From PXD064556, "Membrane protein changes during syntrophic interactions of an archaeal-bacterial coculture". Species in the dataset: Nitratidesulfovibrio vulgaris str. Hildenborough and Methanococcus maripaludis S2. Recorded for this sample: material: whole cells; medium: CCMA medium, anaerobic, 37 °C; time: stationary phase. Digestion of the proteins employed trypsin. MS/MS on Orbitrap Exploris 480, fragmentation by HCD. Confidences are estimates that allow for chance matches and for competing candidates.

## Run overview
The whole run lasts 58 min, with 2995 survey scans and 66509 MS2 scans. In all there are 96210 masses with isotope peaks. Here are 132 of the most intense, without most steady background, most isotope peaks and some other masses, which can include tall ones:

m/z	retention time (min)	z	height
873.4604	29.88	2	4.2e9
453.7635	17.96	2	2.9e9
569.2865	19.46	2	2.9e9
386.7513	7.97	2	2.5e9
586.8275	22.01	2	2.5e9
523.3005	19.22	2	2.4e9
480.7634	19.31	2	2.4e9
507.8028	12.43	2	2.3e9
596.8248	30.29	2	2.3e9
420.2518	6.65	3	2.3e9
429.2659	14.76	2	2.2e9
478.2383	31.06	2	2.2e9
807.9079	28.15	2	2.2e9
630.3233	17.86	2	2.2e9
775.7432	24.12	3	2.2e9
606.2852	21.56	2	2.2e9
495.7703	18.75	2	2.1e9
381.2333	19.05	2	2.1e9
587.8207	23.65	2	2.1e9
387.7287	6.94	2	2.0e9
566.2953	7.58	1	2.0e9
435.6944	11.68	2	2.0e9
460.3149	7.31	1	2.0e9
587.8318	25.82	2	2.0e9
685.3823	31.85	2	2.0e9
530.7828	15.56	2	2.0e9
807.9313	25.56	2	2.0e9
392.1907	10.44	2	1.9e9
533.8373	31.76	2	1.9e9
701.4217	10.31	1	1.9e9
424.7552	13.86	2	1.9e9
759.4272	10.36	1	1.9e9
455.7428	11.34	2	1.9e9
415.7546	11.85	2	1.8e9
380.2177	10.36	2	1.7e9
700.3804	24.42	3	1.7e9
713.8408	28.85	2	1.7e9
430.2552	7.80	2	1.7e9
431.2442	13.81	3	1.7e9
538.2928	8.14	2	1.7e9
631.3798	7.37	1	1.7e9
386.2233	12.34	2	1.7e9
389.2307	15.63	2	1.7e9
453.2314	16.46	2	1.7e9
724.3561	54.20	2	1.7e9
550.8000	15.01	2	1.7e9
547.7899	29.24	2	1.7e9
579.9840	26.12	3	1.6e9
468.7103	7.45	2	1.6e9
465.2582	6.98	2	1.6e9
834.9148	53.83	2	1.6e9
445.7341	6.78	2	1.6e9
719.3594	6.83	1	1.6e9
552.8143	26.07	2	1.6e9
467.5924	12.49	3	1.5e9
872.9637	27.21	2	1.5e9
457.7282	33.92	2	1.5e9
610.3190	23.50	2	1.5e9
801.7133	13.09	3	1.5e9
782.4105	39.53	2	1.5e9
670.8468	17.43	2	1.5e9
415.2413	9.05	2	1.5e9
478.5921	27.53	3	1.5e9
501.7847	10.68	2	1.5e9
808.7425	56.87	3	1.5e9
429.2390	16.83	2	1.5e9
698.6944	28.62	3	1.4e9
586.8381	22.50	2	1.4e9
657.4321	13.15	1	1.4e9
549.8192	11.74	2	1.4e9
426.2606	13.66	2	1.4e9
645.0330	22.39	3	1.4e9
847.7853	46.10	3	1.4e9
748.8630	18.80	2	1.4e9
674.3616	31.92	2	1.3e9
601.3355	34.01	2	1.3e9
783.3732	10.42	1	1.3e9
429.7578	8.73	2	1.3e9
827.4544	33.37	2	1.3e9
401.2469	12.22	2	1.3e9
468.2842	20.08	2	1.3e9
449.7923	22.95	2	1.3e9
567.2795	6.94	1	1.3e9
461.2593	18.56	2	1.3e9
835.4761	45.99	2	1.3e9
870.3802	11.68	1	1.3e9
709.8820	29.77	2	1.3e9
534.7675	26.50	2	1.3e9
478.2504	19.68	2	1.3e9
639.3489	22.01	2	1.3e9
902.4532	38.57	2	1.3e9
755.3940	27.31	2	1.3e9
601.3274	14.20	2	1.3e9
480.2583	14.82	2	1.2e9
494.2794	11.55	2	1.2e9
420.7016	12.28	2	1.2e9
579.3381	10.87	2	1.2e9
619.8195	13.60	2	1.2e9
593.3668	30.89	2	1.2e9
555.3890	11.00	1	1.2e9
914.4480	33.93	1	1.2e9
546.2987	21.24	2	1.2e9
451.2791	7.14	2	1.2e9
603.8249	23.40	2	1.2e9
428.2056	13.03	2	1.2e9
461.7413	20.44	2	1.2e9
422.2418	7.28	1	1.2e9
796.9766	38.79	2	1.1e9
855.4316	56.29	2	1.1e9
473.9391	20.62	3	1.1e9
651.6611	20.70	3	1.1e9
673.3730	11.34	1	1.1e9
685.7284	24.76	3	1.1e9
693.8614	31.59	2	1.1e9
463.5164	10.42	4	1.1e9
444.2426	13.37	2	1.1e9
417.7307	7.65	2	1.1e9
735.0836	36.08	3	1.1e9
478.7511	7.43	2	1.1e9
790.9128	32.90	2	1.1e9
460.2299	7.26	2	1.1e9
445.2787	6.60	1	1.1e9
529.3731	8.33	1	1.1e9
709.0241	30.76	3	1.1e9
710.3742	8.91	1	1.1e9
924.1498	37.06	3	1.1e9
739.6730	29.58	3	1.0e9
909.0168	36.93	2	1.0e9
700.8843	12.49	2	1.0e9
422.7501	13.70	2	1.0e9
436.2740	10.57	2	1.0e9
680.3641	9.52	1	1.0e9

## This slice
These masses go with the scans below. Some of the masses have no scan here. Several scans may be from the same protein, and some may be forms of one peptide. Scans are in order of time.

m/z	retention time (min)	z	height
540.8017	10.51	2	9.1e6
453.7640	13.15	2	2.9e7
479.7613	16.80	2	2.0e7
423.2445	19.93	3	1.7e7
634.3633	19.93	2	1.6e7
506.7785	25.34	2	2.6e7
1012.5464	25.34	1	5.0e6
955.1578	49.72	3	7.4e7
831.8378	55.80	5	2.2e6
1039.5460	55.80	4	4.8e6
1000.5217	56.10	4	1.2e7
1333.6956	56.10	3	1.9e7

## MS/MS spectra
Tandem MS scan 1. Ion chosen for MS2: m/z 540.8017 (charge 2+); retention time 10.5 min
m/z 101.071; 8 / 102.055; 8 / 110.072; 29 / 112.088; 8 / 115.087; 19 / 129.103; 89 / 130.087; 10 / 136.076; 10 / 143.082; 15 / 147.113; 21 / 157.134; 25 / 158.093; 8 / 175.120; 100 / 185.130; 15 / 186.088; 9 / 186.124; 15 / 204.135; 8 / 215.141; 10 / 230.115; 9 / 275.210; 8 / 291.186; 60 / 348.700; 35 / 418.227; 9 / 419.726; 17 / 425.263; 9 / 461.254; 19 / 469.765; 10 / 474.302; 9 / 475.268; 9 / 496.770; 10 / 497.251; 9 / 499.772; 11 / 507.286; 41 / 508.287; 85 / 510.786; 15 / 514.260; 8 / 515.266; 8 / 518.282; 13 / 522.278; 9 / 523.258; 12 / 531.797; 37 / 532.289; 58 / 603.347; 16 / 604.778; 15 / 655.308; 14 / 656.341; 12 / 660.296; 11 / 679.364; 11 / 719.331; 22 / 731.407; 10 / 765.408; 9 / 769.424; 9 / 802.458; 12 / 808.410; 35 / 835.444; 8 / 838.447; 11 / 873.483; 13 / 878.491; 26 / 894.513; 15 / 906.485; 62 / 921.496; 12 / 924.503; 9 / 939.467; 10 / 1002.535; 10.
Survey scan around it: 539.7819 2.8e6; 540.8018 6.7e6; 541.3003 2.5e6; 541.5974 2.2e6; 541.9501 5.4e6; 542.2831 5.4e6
Best hit: AAIEDRLHR (high)
Source protein: Glycine/betaine/L-proline ABC transporter, periplasmic-binding protein (DVU_2297, Q729Q3, Nitratidesulfovibrio vulgaris)
Peak labels: y1 at 175.120 | y3 at 425.263 | y4²⁺ at 291.186 | y5²⁺ at 348.700 | y7²⁺ at 469.765 | b2 at 143.082 | b6 at 656.341 | b7 at 769.424 | b8 at 906.485 | y1-NH3 at 158.093 | y5-NH3 at 679.364 | y6-NH3 at 808.410 | y7-NH3 at 921.496 | y7-NH3²⁺ at 461.254 | y8-NH3²⁺ at 496.770 | a2 at 115.087 | a8 at 878.491 | precursor-H2O²⁺ at 531.797 | precursor-NH3²⁺ at 532.289 | int. AI-CO at 157.134 | int. AI at 185.130 | int. DRLH at 522.278 | imm(E) at 102.055 | imm(H) at 110.072 | imm(R-NH3) at 112.088

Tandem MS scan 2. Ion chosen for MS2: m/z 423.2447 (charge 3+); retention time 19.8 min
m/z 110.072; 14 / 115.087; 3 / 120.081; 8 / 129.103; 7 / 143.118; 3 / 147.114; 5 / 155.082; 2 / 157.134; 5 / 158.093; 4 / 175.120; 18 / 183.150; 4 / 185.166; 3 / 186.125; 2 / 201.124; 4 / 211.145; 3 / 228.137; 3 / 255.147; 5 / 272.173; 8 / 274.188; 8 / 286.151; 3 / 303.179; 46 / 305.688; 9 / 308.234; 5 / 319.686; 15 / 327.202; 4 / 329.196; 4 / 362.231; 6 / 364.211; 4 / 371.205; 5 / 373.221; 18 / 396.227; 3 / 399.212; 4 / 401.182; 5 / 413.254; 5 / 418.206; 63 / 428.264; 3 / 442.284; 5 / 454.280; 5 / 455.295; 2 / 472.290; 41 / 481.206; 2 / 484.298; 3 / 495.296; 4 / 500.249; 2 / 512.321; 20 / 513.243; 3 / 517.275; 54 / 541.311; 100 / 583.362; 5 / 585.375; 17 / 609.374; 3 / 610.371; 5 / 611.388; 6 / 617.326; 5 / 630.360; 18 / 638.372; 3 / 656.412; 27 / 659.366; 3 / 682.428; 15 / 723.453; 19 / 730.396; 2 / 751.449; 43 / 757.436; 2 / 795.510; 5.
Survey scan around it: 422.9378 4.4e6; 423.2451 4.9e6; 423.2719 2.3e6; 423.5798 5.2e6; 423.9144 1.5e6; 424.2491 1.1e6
Best hit: VRDLGPLVDGAR (high)
Source protein: Glycine/betaine/L-proline ABC transporter, periplasmic-binding protein (DVU_2297, Q729Q3, Nitratidesulfovibrio vulgaris)
Peak labels: y1 at 175.120 | y3 at 303.179 | y4 at 418.206 | y5 at 517.275 | y6 at 630.360 | y7²⁺ at 364.211 | b3 at 371.205 | b5 at 541.311 | b6²⁺ at 319.686 | b7 at 751.449 | y1-NH3 at 158.093 | y3-NH3 at 286.151 | y4-NH3 at 401.182 | y5-NH3 at 500.249 | a7 at 723.453 | int. GP at 155.082 | int. PL-CO at 183.150 | int. PL at 211.145
Further peaks fit a co-eluting peptide: GKVQVVAIVTPR, charge 3, m/z 422.94; its peaks: b2 at 186.125 | y2 at 272.173 | y3 at 373.221 | b4 at 413.254 | y4 at 472.290 | b5 at 512.321 | y5 at 585.375 | b6 at 611.388 | y6 at 656.412 | b7 at 682.428 | b8 at 795.510

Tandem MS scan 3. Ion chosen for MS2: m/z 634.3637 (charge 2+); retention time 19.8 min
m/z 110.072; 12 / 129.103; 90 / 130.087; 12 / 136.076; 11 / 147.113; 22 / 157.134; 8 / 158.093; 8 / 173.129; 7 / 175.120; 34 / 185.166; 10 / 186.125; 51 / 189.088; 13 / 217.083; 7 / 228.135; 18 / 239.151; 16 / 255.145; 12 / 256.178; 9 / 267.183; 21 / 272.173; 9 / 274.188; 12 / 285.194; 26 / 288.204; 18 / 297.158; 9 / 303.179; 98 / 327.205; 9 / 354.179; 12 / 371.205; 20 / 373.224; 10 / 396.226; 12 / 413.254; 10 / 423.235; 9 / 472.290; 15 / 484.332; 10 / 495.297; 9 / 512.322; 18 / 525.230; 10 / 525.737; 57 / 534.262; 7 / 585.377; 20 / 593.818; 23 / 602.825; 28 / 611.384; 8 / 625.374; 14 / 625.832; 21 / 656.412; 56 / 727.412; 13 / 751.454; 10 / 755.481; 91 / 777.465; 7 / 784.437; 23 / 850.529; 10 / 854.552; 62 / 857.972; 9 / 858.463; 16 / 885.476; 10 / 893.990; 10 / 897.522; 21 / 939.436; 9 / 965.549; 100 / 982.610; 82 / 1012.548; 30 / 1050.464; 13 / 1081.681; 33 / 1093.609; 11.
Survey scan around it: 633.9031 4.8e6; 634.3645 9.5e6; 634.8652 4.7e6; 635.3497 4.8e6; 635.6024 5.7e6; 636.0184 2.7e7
Same neutral mass as scan 2, in a different charge state and at about the same time. Recurring here: scan 2's b3, b7, y1 and y3.
Best hit: VRDLGPLVDGAR (high)
Source protein: Glycine/betaine/L-proline ABC transporter, periplasmic-binding protein (DVU_2297, Q729Q3, Nitratidesulfovibrio vulgaris)
Peak labels: y1 at 175.120 | y3 at 303.179 | y7 at 727.412 | y8 at 784.437 | y9 at 897.522 | y10 at 1012.548 | b2 at 256.178 | b3 at 371.205 | b7 at 751.454 | b9 at 965.549 | b11 at 1093.609 | y1-NH3 at 158.093 | b2-NH3 at 239.151 | b3-NH3 at 354.179
Further peaks fit a co-eluting peptide: GKVQVVAIVTPR, charge 2, m/z 633.90; its peaks: b2 at 186.125 | y2 at 272.173 | b3 at 285.194 | y3 at 373.224 | b4 at 413.254 | y4 at 472.290 | b5 at 512.322 | y5 at 585.377 | y6 at 656.412 | y7 at 755.481 | y8 at 854.552 | y9 at 982.610 | y10 at 1081.681

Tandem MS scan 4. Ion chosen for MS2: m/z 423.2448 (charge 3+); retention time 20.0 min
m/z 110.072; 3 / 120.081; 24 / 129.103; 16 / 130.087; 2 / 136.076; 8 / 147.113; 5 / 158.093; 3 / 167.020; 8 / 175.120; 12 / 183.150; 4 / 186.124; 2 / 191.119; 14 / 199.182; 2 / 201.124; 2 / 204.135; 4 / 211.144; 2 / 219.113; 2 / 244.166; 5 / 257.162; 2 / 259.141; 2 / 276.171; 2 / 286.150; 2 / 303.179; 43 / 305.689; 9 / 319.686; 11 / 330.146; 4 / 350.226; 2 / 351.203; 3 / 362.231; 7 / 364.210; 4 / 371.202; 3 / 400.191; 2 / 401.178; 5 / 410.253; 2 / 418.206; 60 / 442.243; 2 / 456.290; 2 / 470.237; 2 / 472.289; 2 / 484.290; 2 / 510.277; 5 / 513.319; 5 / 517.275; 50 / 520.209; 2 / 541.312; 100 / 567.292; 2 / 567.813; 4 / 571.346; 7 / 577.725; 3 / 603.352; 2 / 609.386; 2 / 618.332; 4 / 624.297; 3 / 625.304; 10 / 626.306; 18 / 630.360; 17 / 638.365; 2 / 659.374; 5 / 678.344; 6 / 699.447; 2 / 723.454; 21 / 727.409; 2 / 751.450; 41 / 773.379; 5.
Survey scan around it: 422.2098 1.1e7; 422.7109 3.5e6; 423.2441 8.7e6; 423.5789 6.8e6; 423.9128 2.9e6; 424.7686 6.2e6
The same neutral mass as scan 3, at another charge and at about the same time. Recurring here: that scan's b3, b7, y1, y3 and y7.
Best hit: VRDLGPLVDGAR (high)
Source protein: Glycine/betaine/L-proline ABC transporter, periplasmic-binding protein (DVU_2297, Q729Q3, Nitratidesulfovibrio vulgaris)
Peak labels: y1 at 175.120 | y3 at 303.179 | y4 at 418.206 | y5 at 517.275 | y5²⁺ at 259.141 | y6 at 630.360 | y7 at 727.409 | y7²⁺ at 364.210 | b3 at 371.202 | b4 at 484.290 | b5 at 541.312 | b6 at 638.365 | b6²⁺ at 319.686 | b7 at 751.450 | y1-NH3 at 158.093 | y3-NH3 at 286.150 | y4-NH3 at 401.178 | a5 at 513.319 | a7 at 723.454 | int. PL-CO at 183.150 | int. PL at 211.144 | int. RDLG at 442.243

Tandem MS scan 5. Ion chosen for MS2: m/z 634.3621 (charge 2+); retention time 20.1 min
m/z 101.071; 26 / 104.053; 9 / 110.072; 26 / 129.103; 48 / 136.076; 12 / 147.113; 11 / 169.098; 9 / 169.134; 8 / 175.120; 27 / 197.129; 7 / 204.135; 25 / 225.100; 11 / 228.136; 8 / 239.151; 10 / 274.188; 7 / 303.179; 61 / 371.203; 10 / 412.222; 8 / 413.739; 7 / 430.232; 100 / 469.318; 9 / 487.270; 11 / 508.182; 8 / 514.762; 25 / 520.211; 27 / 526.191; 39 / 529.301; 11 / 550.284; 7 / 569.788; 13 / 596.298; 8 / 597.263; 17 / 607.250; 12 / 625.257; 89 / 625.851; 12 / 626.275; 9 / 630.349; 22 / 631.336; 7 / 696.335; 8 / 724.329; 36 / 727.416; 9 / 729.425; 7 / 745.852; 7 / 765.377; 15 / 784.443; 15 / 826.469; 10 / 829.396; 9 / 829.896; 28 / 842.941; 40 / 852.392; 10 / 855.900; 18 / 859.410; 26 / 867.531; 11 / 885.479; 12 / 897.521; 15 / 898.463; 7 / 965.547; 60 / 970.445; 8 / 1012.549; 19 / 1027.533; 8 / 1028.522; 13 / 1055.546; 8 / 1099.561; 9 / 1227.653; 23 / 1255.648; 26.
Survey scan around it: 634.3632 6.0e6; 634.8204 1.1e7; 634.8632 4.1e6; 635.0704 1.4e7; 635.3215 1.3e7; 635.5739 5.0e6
The same neutral mass as scan 2, in a different charge state and at about the same time. The peaks in common include that scan's b3, y1 and y3.
Best hit: VRDLGPLVDGAR (high)
Source protein: Glycine/betaine/L-proline ABC transporter, periplasmic-binding protein (DVU_2297, Q729Q3, Nitratidesulfovibrio vulgaris)
Peak labels: y1 at 175.120 | y3 at 303.179 | y7 at 727.416 | y8 at 784.443 | y9 at 897.521 | y10 at 1012.549 | b3 at 371.203 | b9 at 965.547 | b2-NH3 at 239.151 | precursor-NH3²⁺ at 625.851
Further peaks fit a co-eluting peptide: HSEGDVVQPGVRDNYGPVTVPEGK, charge 4, m/z 634.82; its peaks: y1 at 147.113 | y2 at 204.135 | b2 at 225.100 | y4 at 430.232 | b5 at 526.191 | y5 at 529.301 | b6 at 625.257 | y6 at 630.349 | b7 at 724.329 | y8 at 826.469 | b8 at 852.392

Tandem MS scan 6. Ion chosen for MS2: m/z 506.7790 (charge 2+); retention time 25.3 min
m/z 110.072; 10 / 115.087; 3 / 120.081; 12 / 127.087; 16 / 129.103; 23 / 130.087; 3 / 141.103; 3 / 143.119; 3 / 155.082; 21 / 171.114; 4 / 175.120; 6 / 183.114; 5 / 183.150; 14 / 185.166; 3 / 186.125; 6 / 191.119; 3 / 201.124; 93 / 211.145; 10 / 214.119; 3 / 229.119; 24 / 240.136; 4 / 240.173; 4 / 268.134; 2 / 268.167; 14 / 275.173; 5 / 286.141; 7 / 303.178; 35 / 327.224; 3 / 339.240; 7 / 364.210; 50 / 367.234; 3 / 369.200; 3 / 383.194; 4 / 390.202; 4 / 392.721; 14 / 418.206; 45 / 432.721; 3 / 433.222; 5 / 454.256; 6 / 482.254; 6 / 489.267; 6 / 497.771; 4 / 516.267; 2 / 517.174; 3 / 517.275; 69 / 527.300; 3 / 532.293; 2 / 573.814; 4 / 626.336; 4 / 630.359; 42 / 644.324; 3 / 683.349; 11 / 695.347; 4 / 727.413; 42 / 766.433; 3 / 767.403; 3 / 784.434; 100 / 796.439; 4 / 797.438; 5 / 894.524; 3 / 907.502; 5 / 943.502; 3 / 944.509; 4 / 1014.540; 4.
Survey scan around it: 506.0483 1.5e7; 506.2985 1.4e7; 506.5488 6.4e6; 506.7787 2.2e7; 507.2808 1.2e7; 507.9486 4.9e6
Compared with scan 5, the neutral mass is about 255.17 Da lighter. Recurring here: that scan's y1, y3, y7 and y8.
Best hit: DLGPLVDGAR (high)
Source protein: Glycine/betaine/L-proline ABC transporter, periplasmic-binding protein (DVU_2297, Q729Q3, Nitratidesulfovibrio vulgaris)
Peak labels: y1 at 175.120 | y3 at 303.178 | y4 at 418.206 | y5 at 517.275 | y6 at 630.359 | y7 at 727.413 | y7²⁺ at 364.210 | y8 at 784.434 | y8²⁺ at 392.721 | b2 at 229.119 | b3 at 286.141 | b4 at 383.194 | b8 at 767.403 | b3-H2O at 268.134 | a2 at 201.124 | precursor-H2O²⁺ at 497.771 | int. GP-CO at 127.087 | int. LG-CO at 143.119 | int. GP at 155.082 | int. LG at 171.114 | int. PL-CO at 183.150 | int. PL at 211.145 | int. LGP at 268.167 | int. GPLV at 367.234

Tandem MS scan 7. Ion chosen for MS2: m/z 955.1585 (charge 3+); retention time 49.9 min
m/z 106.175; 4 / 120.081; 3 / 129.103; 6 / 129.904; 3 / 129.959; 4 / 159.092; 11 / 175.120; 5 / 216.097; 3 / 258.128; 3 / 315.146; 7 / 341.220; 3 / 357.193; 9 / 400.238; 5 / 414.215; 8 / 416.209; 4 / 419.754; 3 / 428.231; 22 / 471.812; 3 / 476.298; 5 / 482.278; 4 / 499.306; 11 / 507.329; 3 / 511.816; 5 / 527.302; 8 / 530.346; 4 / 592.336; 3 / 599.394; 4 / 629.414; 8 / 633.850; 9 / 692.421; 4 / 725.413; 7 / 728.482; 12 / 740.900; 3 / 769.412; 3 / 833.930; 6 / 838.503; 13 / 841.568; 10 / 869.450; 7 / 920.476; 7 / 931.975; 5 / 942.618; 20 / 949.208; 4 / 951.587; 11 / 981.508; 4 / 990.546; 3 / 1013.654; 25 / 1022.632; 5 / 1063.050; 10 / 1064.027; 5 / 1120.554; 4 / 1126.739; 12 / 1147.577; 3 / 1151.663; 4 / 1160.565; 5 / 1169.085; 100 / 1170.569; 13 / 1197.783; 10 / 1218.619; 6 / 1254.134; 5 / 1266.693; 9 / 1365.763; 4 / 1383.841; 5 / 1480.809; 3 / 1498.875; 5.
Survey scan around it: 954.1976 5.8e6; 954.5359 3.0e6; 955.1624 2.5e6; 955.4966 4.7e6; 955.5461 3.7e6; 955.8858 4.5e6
Best hit: LGWAVPDYVTVNSIAELDAAADRFGGR (fairly high)
Source protein: Glycine/betaine/L-proline ABC transporter, periplasmic-binding protein (DVU_2297, Q729Q3, Nitratidesulfovibrio vulgaris)
Peak labels: y1 at 175.120 | y5 at 592.336 | y9 at 920.476 | y18²⁺ at 931.975 | y19²⁺ at 981.508 | y20²⁺ at 1063.050 | y21²⁺ at 1120.554 | y22²⁺ at 1169.085 | y23²⁺ at 1218.619 | y24²⁺ at 1254.134 | b3 at 357.193 | b4 at 428.231 | b5 at 527.302 | y22-NH3²⁺ at 1160.565 | a4 at 400.238 | a5 at 499.306 | int. GWA at 315.146 | int. GWAV at 414.215 | imm(F) at 120.081 | imm(W) at 159.092
Further peaks fit a co-eluting peptide: MQRPLVIIAEDVDGEALATLVVNKLR, charge 3, m/z 955.21; its peaks: b3 at 416.209 | y4 at 530.346 | y5 at 629.414 | b6 at 725.413 | y6 at 728.482 | b7 at 838.503 | y7 at 841.568 | y8 at 942.618 | b8 at 951.587 | y9 at 1013.654 | y10 at 1126.739 | b10 at 1151.663 | b11 at 1266.693 | b12 at 1365.763 | y13 at 1383.841 | y14 at 1498.875

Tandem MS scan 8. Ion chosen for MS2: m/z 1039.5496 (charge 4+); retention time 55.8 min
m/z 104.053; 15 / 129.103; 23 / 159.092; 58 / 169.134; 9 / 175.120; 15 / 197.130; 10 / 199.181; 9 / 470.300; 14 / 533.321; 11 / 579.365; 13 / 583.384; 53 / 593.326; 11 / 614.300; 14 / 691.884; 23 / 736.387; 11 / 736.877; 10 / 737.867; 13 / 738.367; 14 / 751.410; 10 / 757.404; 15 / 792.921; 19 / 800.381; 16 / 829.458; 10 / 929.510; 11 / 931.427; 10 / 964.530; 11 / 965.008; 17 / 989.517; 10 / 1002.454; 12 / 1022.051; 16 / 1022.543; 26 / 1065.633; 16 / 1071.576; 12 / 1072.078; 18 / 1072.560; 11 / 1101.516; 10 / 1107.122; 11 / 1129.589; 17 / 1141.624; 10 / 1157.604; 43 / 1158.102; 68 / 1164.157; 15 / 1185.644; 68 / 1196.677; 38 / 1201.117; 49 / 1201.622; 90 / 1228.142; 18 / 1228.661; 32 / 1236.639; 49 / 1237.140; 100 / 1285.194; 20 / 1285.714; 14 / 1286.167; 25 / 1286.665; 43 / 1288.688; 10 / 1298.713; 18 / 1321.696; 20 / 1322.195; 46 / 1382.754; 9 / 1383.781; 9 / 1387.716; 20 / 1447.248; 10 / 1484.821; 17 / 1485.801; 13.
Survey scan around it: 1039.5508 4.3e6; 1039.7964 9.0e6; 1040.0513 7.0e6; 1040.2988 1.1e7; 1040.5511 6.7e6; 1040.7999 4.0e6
Best hit: KVELLPVSAGAMWMAVASGDVDATVTAWLPVTHGDYLKR (high)
Source protein: Glycine/betaine/L-proline ABC transporter, periplasmic-binding protein (DVU_2297, Q729Q3, Nitratidesulfovibrio vulgaris)
Peak labels: y1 at 175.120 | y4 at 579.365 | y6 at 751.410 | y8 at 989.517 | y10 at 1185.644 | y10²⁺ at 593.326 | y11 at 1298.713 | y12 at 1484.821 | y17²⁺ at 964.530 | y18²⁺ at 1022.051 | y19²⁺ at 1071.576 | y21²⁺ at 1157.604 | y22²⁺ at 1201.117 | y23²⁺ at 1236.639 | y24²⁺ at 1286.167 | y25²⁺ at 1321.696 | b4 at 470.300 | b5 at 583.384 | b11 at 1065.633 | b11²⁺ at 533.321 | b12 at 1196.677 | b13 at 1382.754 | b13²⁺ at 691.884 | b14²⁺ at 757.404 | b15²⁺ at 792.921 | int. PV-CO at 169.134 | int. PV at 197.130 | imm(M) at 104.053 | imm(W) at 159.092 | y19²⁺+i at 1072.078 | y21²⁺+i at 1158.102 | y22²⁺+i at 1201.622 | y23²⁺+i at 1237.140 | y24²⁺+i at 1286.665 | y25²⁺+i at 1322.195

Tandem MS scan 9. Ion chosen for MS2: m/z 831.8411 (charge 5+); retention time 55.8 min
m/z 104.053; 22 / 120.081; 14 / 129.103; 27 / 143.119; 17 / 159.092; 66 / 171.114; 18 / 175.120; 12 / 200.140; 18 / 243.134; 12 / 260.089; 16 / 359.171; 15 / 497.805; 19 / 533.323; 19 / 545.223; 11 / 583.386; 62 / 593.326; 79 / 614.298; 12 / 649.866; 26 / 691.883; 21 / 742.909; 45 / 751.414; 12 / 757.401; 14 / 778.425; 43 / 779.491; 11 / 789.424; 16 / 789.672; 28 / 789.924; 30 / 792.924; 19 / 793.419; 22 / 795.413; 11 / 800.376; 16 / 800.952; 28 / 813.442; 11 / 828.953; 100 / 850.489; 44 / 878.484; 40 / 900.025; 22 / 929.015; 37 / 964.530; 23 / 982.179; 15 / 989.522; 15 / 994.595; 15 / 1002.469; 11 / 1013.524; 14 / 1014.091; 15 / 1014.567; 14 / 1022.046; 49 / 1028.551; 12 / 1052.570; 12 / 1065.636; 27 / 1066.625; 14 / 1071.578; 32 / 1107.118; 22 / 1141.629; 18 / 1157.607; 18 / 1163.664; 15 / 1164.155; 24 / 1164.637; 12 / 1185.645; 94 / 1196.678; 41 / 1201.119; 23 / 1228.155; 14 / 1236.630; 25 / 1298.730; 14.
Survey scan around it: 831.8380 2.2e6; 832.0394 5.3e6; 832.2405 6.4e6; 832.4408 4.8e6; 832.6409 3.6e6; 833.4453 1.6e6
Same neutral mass as scan 8, at another charge and at about the same time. Recurring here: that scan's y10²⁺, y11, y17²⁺, y18²⁺, y19²⁺, y21²⁺, y22²⁺ and y23²⁺.
Best hit: KVELLPVSAGAMWMAVASGDVDATVTAWLPVTHGDYLKR (high)
Source protein: Glycine/betaine/L-proline ABC transporter, periplasmic-binding protein (DVU_2297, Q729Q3, Nitratidesulfovibrio vulgaris)
Peak labels: y1 at 175.120 | y6 at 751.414 | y8 at 989.522 | y10 at 1185.645 | y10²⁺ at 593.326 | y11 at 1298.730 | y11²⁺ at 649.866 | y12²⁺ at 742.909 | y13²⁺ at 778.425 | y14²⁺ at 828.953 | y15²⁺ at 878.484 | y16²⁺ at 929.015 | y17²⁺ at 964.530 | y18²⁺ at 1022.046 | y19²⁺ at 1071.578 | y21²⁺ at 1157.607 | y22²⁺ at 1201.119 | y23²⁺ at 1236.630 | b5 at 583.386 | b10 at 994.595 | b10²⁺ at 497.805 | b11 at 1065.636 | b11²⁺ at 533.323 | b12 at 1196.678 | b13²⁺ at 691.883 | b14²⁺ at 757.401 | b15²⁺ at 792.924 | y3-NH3²⁺ at 200.140 | y18-NH3²⁺ at 1013.524 | int. AV-CO at 143.119 | int. AV at 171.114 | int. EL at 243.134 | int. SGD at 260.089 | int. TAW at 359.171 | imm(M) at 104.053 | imm(W) at 159.092 | b15²⁺+i at 793.419

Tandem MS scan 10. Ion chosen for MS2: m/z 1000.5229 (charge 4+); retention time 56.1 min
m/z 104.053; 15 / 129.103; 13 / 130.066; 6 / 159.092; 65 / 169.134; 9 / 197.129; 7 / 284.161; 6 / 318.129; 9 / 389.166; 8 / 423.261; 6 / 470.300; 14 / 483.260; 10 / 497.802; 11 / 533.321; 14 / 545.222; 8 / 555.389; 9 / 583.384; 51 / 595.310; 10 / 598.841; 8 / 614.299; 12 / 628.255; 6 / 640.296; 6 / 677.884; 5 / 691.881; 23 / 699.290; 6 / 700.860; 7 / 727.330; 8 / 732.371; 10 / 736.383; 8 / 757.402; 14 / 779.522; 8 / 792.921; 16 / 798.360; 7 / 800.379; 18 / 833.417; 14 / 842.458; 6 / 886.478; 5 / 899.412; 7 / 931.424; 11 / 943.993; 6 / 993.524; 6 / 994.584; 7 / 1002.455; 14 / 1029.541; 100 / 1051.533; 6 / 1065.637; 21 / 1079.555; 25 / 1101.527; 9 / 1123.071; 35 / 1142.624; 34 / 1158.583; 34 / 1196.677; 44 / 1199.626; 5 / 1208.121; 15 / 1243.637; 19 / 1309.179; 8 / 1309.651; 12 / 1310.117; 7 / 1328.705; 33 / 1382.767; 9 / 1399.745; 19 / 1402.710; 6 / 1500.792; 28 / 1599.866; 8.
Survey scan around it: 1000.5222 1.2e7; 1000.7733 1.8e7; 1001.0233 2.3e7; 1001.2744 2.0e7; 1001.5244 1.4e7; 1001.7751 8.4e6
Against scan 9, the neutral mass is about 156.11 Da lighter. Recurring here: scan 9's b5, b10²⁺, b11, b11²⁺, b12, b13²⁺, b14²⁺ and b15²⁺. Moved by the same mass, divided by the ion's charge: that scan's y6 to 595.310 (y5 here), y8 to 833.417 (y7 here), y10 to 1029.541 (y9 here), y11 to 1142.624 (y10 here), y17²⁺ to 886.478 (y16²⁺ here).
Best hit: KVELLPVSAGAMWMAVASGDVDATVTAWLPVTHGDYLK (high)
Source protein: Glycine/betaine/L-proline ABC transporter, periplasmic-binding protein (DVU_2297, Q729Q3, Nitratidesulfovibrio vulgaris)
Peak labels: y3 at 423.261 | y5 at 595.310 | y6 at 732.371 | y7 at 833.417 | y9 at 1029.541 | y10 at 1142.624 | y11 at 1328.705 | y12 at 1399.745 | y13 at 1500.792 | y14 at 1599.866 | y16²⁺ at 886.478 | y17²⁺ at 943.993 | y18²⁺ at 993.524 | y20²⁺ at 1079.555 | y21²⁺ at 1123.071 | y22²⁺ at 1158.583 | y23²⁺ at 1208.121 | y24²⁺ at 1243.637 | b4 at 470.300 | b5 at 583.384 | b10²⁺ at 497.802 | b11 at 1065.637 | b11²⁺ at 533.321 | b12 at 1196.677 | b12²⁺ at 598.841 | b13 at 1382.767 | b13²⁺ at 691.881 | b14²⁺ at 757.402 | b15²⁺ at 792.921 | b16²⁺ at 842.458 | y1-H2O at 129.103 | a5 at 555.389 | int. PV-CO at 169.134 | int. PV at 197.129 | int. PVS at 284.161 | int. MW at 318.129 | int. AMW at 389.166 | int. PVSAGA at 483.260 | imm(M) at 104.053 | imm(W) at 159.092

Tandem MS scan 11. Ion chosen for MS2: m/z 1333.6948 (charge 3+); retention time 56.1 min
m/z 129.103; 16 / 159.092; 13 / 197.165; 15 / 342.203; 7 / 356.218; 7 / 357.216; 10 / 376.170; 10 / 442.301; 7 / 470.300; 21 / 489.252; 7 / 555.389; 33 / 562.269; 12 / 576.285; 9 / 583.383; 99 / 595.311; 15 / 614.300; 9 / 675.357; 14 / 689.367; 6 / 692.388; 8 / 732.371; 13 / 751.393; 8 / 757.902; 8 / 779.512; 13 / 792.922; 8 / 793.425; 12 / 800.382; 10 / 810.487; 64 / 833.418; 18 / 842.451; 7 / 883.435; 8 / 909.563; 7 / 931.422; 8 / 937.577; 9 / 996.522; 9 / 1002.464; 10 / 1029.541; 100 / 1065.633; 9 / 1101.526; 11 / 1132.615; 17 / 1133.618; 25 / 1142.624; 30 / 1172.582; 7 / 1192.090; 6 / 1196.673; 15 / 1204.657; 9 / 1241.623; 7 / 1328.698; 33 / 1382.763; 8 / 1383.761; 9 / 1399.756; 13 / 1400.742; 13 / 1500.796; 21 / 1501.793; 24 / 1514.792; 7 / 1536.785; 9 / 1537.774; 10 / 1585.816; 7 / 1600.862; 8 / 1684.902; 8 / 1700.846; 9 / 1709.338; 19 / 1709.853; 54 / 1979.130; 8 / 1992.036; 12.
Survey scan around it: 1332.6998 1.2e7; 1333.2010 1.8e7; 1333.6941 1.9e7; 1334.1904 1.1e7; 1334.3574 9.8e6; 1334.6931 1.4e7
Same neutral mass as scan 10, at another charge and at about the same time. Shared peaks include that scan's y5, y6, y7, y9, y10, y11, y12 and y13.
Best hit: KVELLPVSAGAMWMAVASGDVDATVTAWLPVTHGDYLK (fairly high)
Source protein: Glycine/betaine/L-proline ABC transporter, periplasmic-binding protein (DVU_2297, Q729Q3, Nitratidesulfovibrio vulgaris)
Peak labels: y5 at 595.311 | y6 at 732.371 | y7 at 833.418 | y9 at 1029.541 | y10 at 1142.624 | y11 at 1328.698 | y12 at 1399.756 | y13 at 1500.796 | b3 at 357.216 | b4 at 470.300 | b5 at 583.383 | b7 at 779.512 | b9 at 937.577 | b11 at 1065.633 | b12 at 1196.673 | b13 at 1382.763 | b15²⁺ at 792.922 | b16²⁺ at 842.451 | y1-H2O at 129.103 | b24-NH3²⁺ at 1192.090 | b25-NH3²⁺ at 1241.623 | a4 at 442.301 | a5 at 555.389 | int. VEL at 342.203 | int. ELL at 356.218 | imm(W) at 159.092 | b15²⁺+i at 793.425 | b13+i at 1383.761 | y13+i at 1501.793

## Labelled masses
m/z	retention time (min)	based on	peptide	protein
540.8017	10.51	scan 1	AAIEDRLHR	Glycine/betaine/L-proline ABC transporter, periplasmic-binding protein (Q729Q3)
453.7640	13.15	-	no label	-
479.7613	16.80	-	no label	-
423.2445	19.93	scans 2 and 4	VRDLGPLVDGAR	Glycine/betaine/L-proline ABC transporter, periplasmic-binding protein (Q729Q3)
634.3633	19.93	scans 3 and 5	VRDLGPLVDGAR	Glycine/betaine/L-proline ABC transporter, periplasmic-binding protein (Q729Q3)
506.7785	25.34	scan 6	DLGPLVDGAR	Glycine/betaine/L-proline ABC transporter, periplasmic-binding protein (Q729Q3)
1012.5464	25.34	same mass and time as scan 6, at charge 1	DLGPLVDGAR	Glycine/betaine/L-proline ABC transporter, periplasmic-binding protein (Q729Q3)
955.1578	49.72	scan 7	LGWAVPDYVTVNSIAELDAAADRFGGR	Glycine/betaine/L-proline ABC transporter, periplasmic-binding protein (Q729Q3)
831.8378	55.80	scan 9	KVELLPVSAGAMWMAVASGDVDATVTAWLPVTHGDYLKR	Glycine/betaine/L-proline ABC transporter, periplasmic-binding protein (Q729Q3)
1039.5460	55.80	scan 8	KVELLPVSAGAMWMAVASGDVDATVTAWLPVTHGDYLKR	Glycine/betaine/L-proline ABC transporter, periplasmic-binding protein (Q729Q3)
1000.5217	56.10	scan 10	KVELLPVSAGAMWMAVASGDVDATVTAWLPVTHGDYLK	Glycine/betaine/L-proline ABC transporter, periplasmic-binding protein (Q729Q3)
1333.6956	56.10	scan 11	KVELLPVSAGAMWMAVASGDVDATVTAWLPVTHGDYLK	Glycine/betaine/L-proline ABC transporter, periplasmic-binding protein (Q729Q3)

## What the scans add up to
- Scans 1, 2, 3, 4, 5, 6, 7, 8, 9, 10 and 11: 6 peptides of Glycine/betaine/L-proline ABC transporter, periplasmic-binding protein (DVU_2297, Q729Q3, Nitratidesulfovibrio vulgaris). These scans cover residues 48-95 and 100-138 of its 285 residues.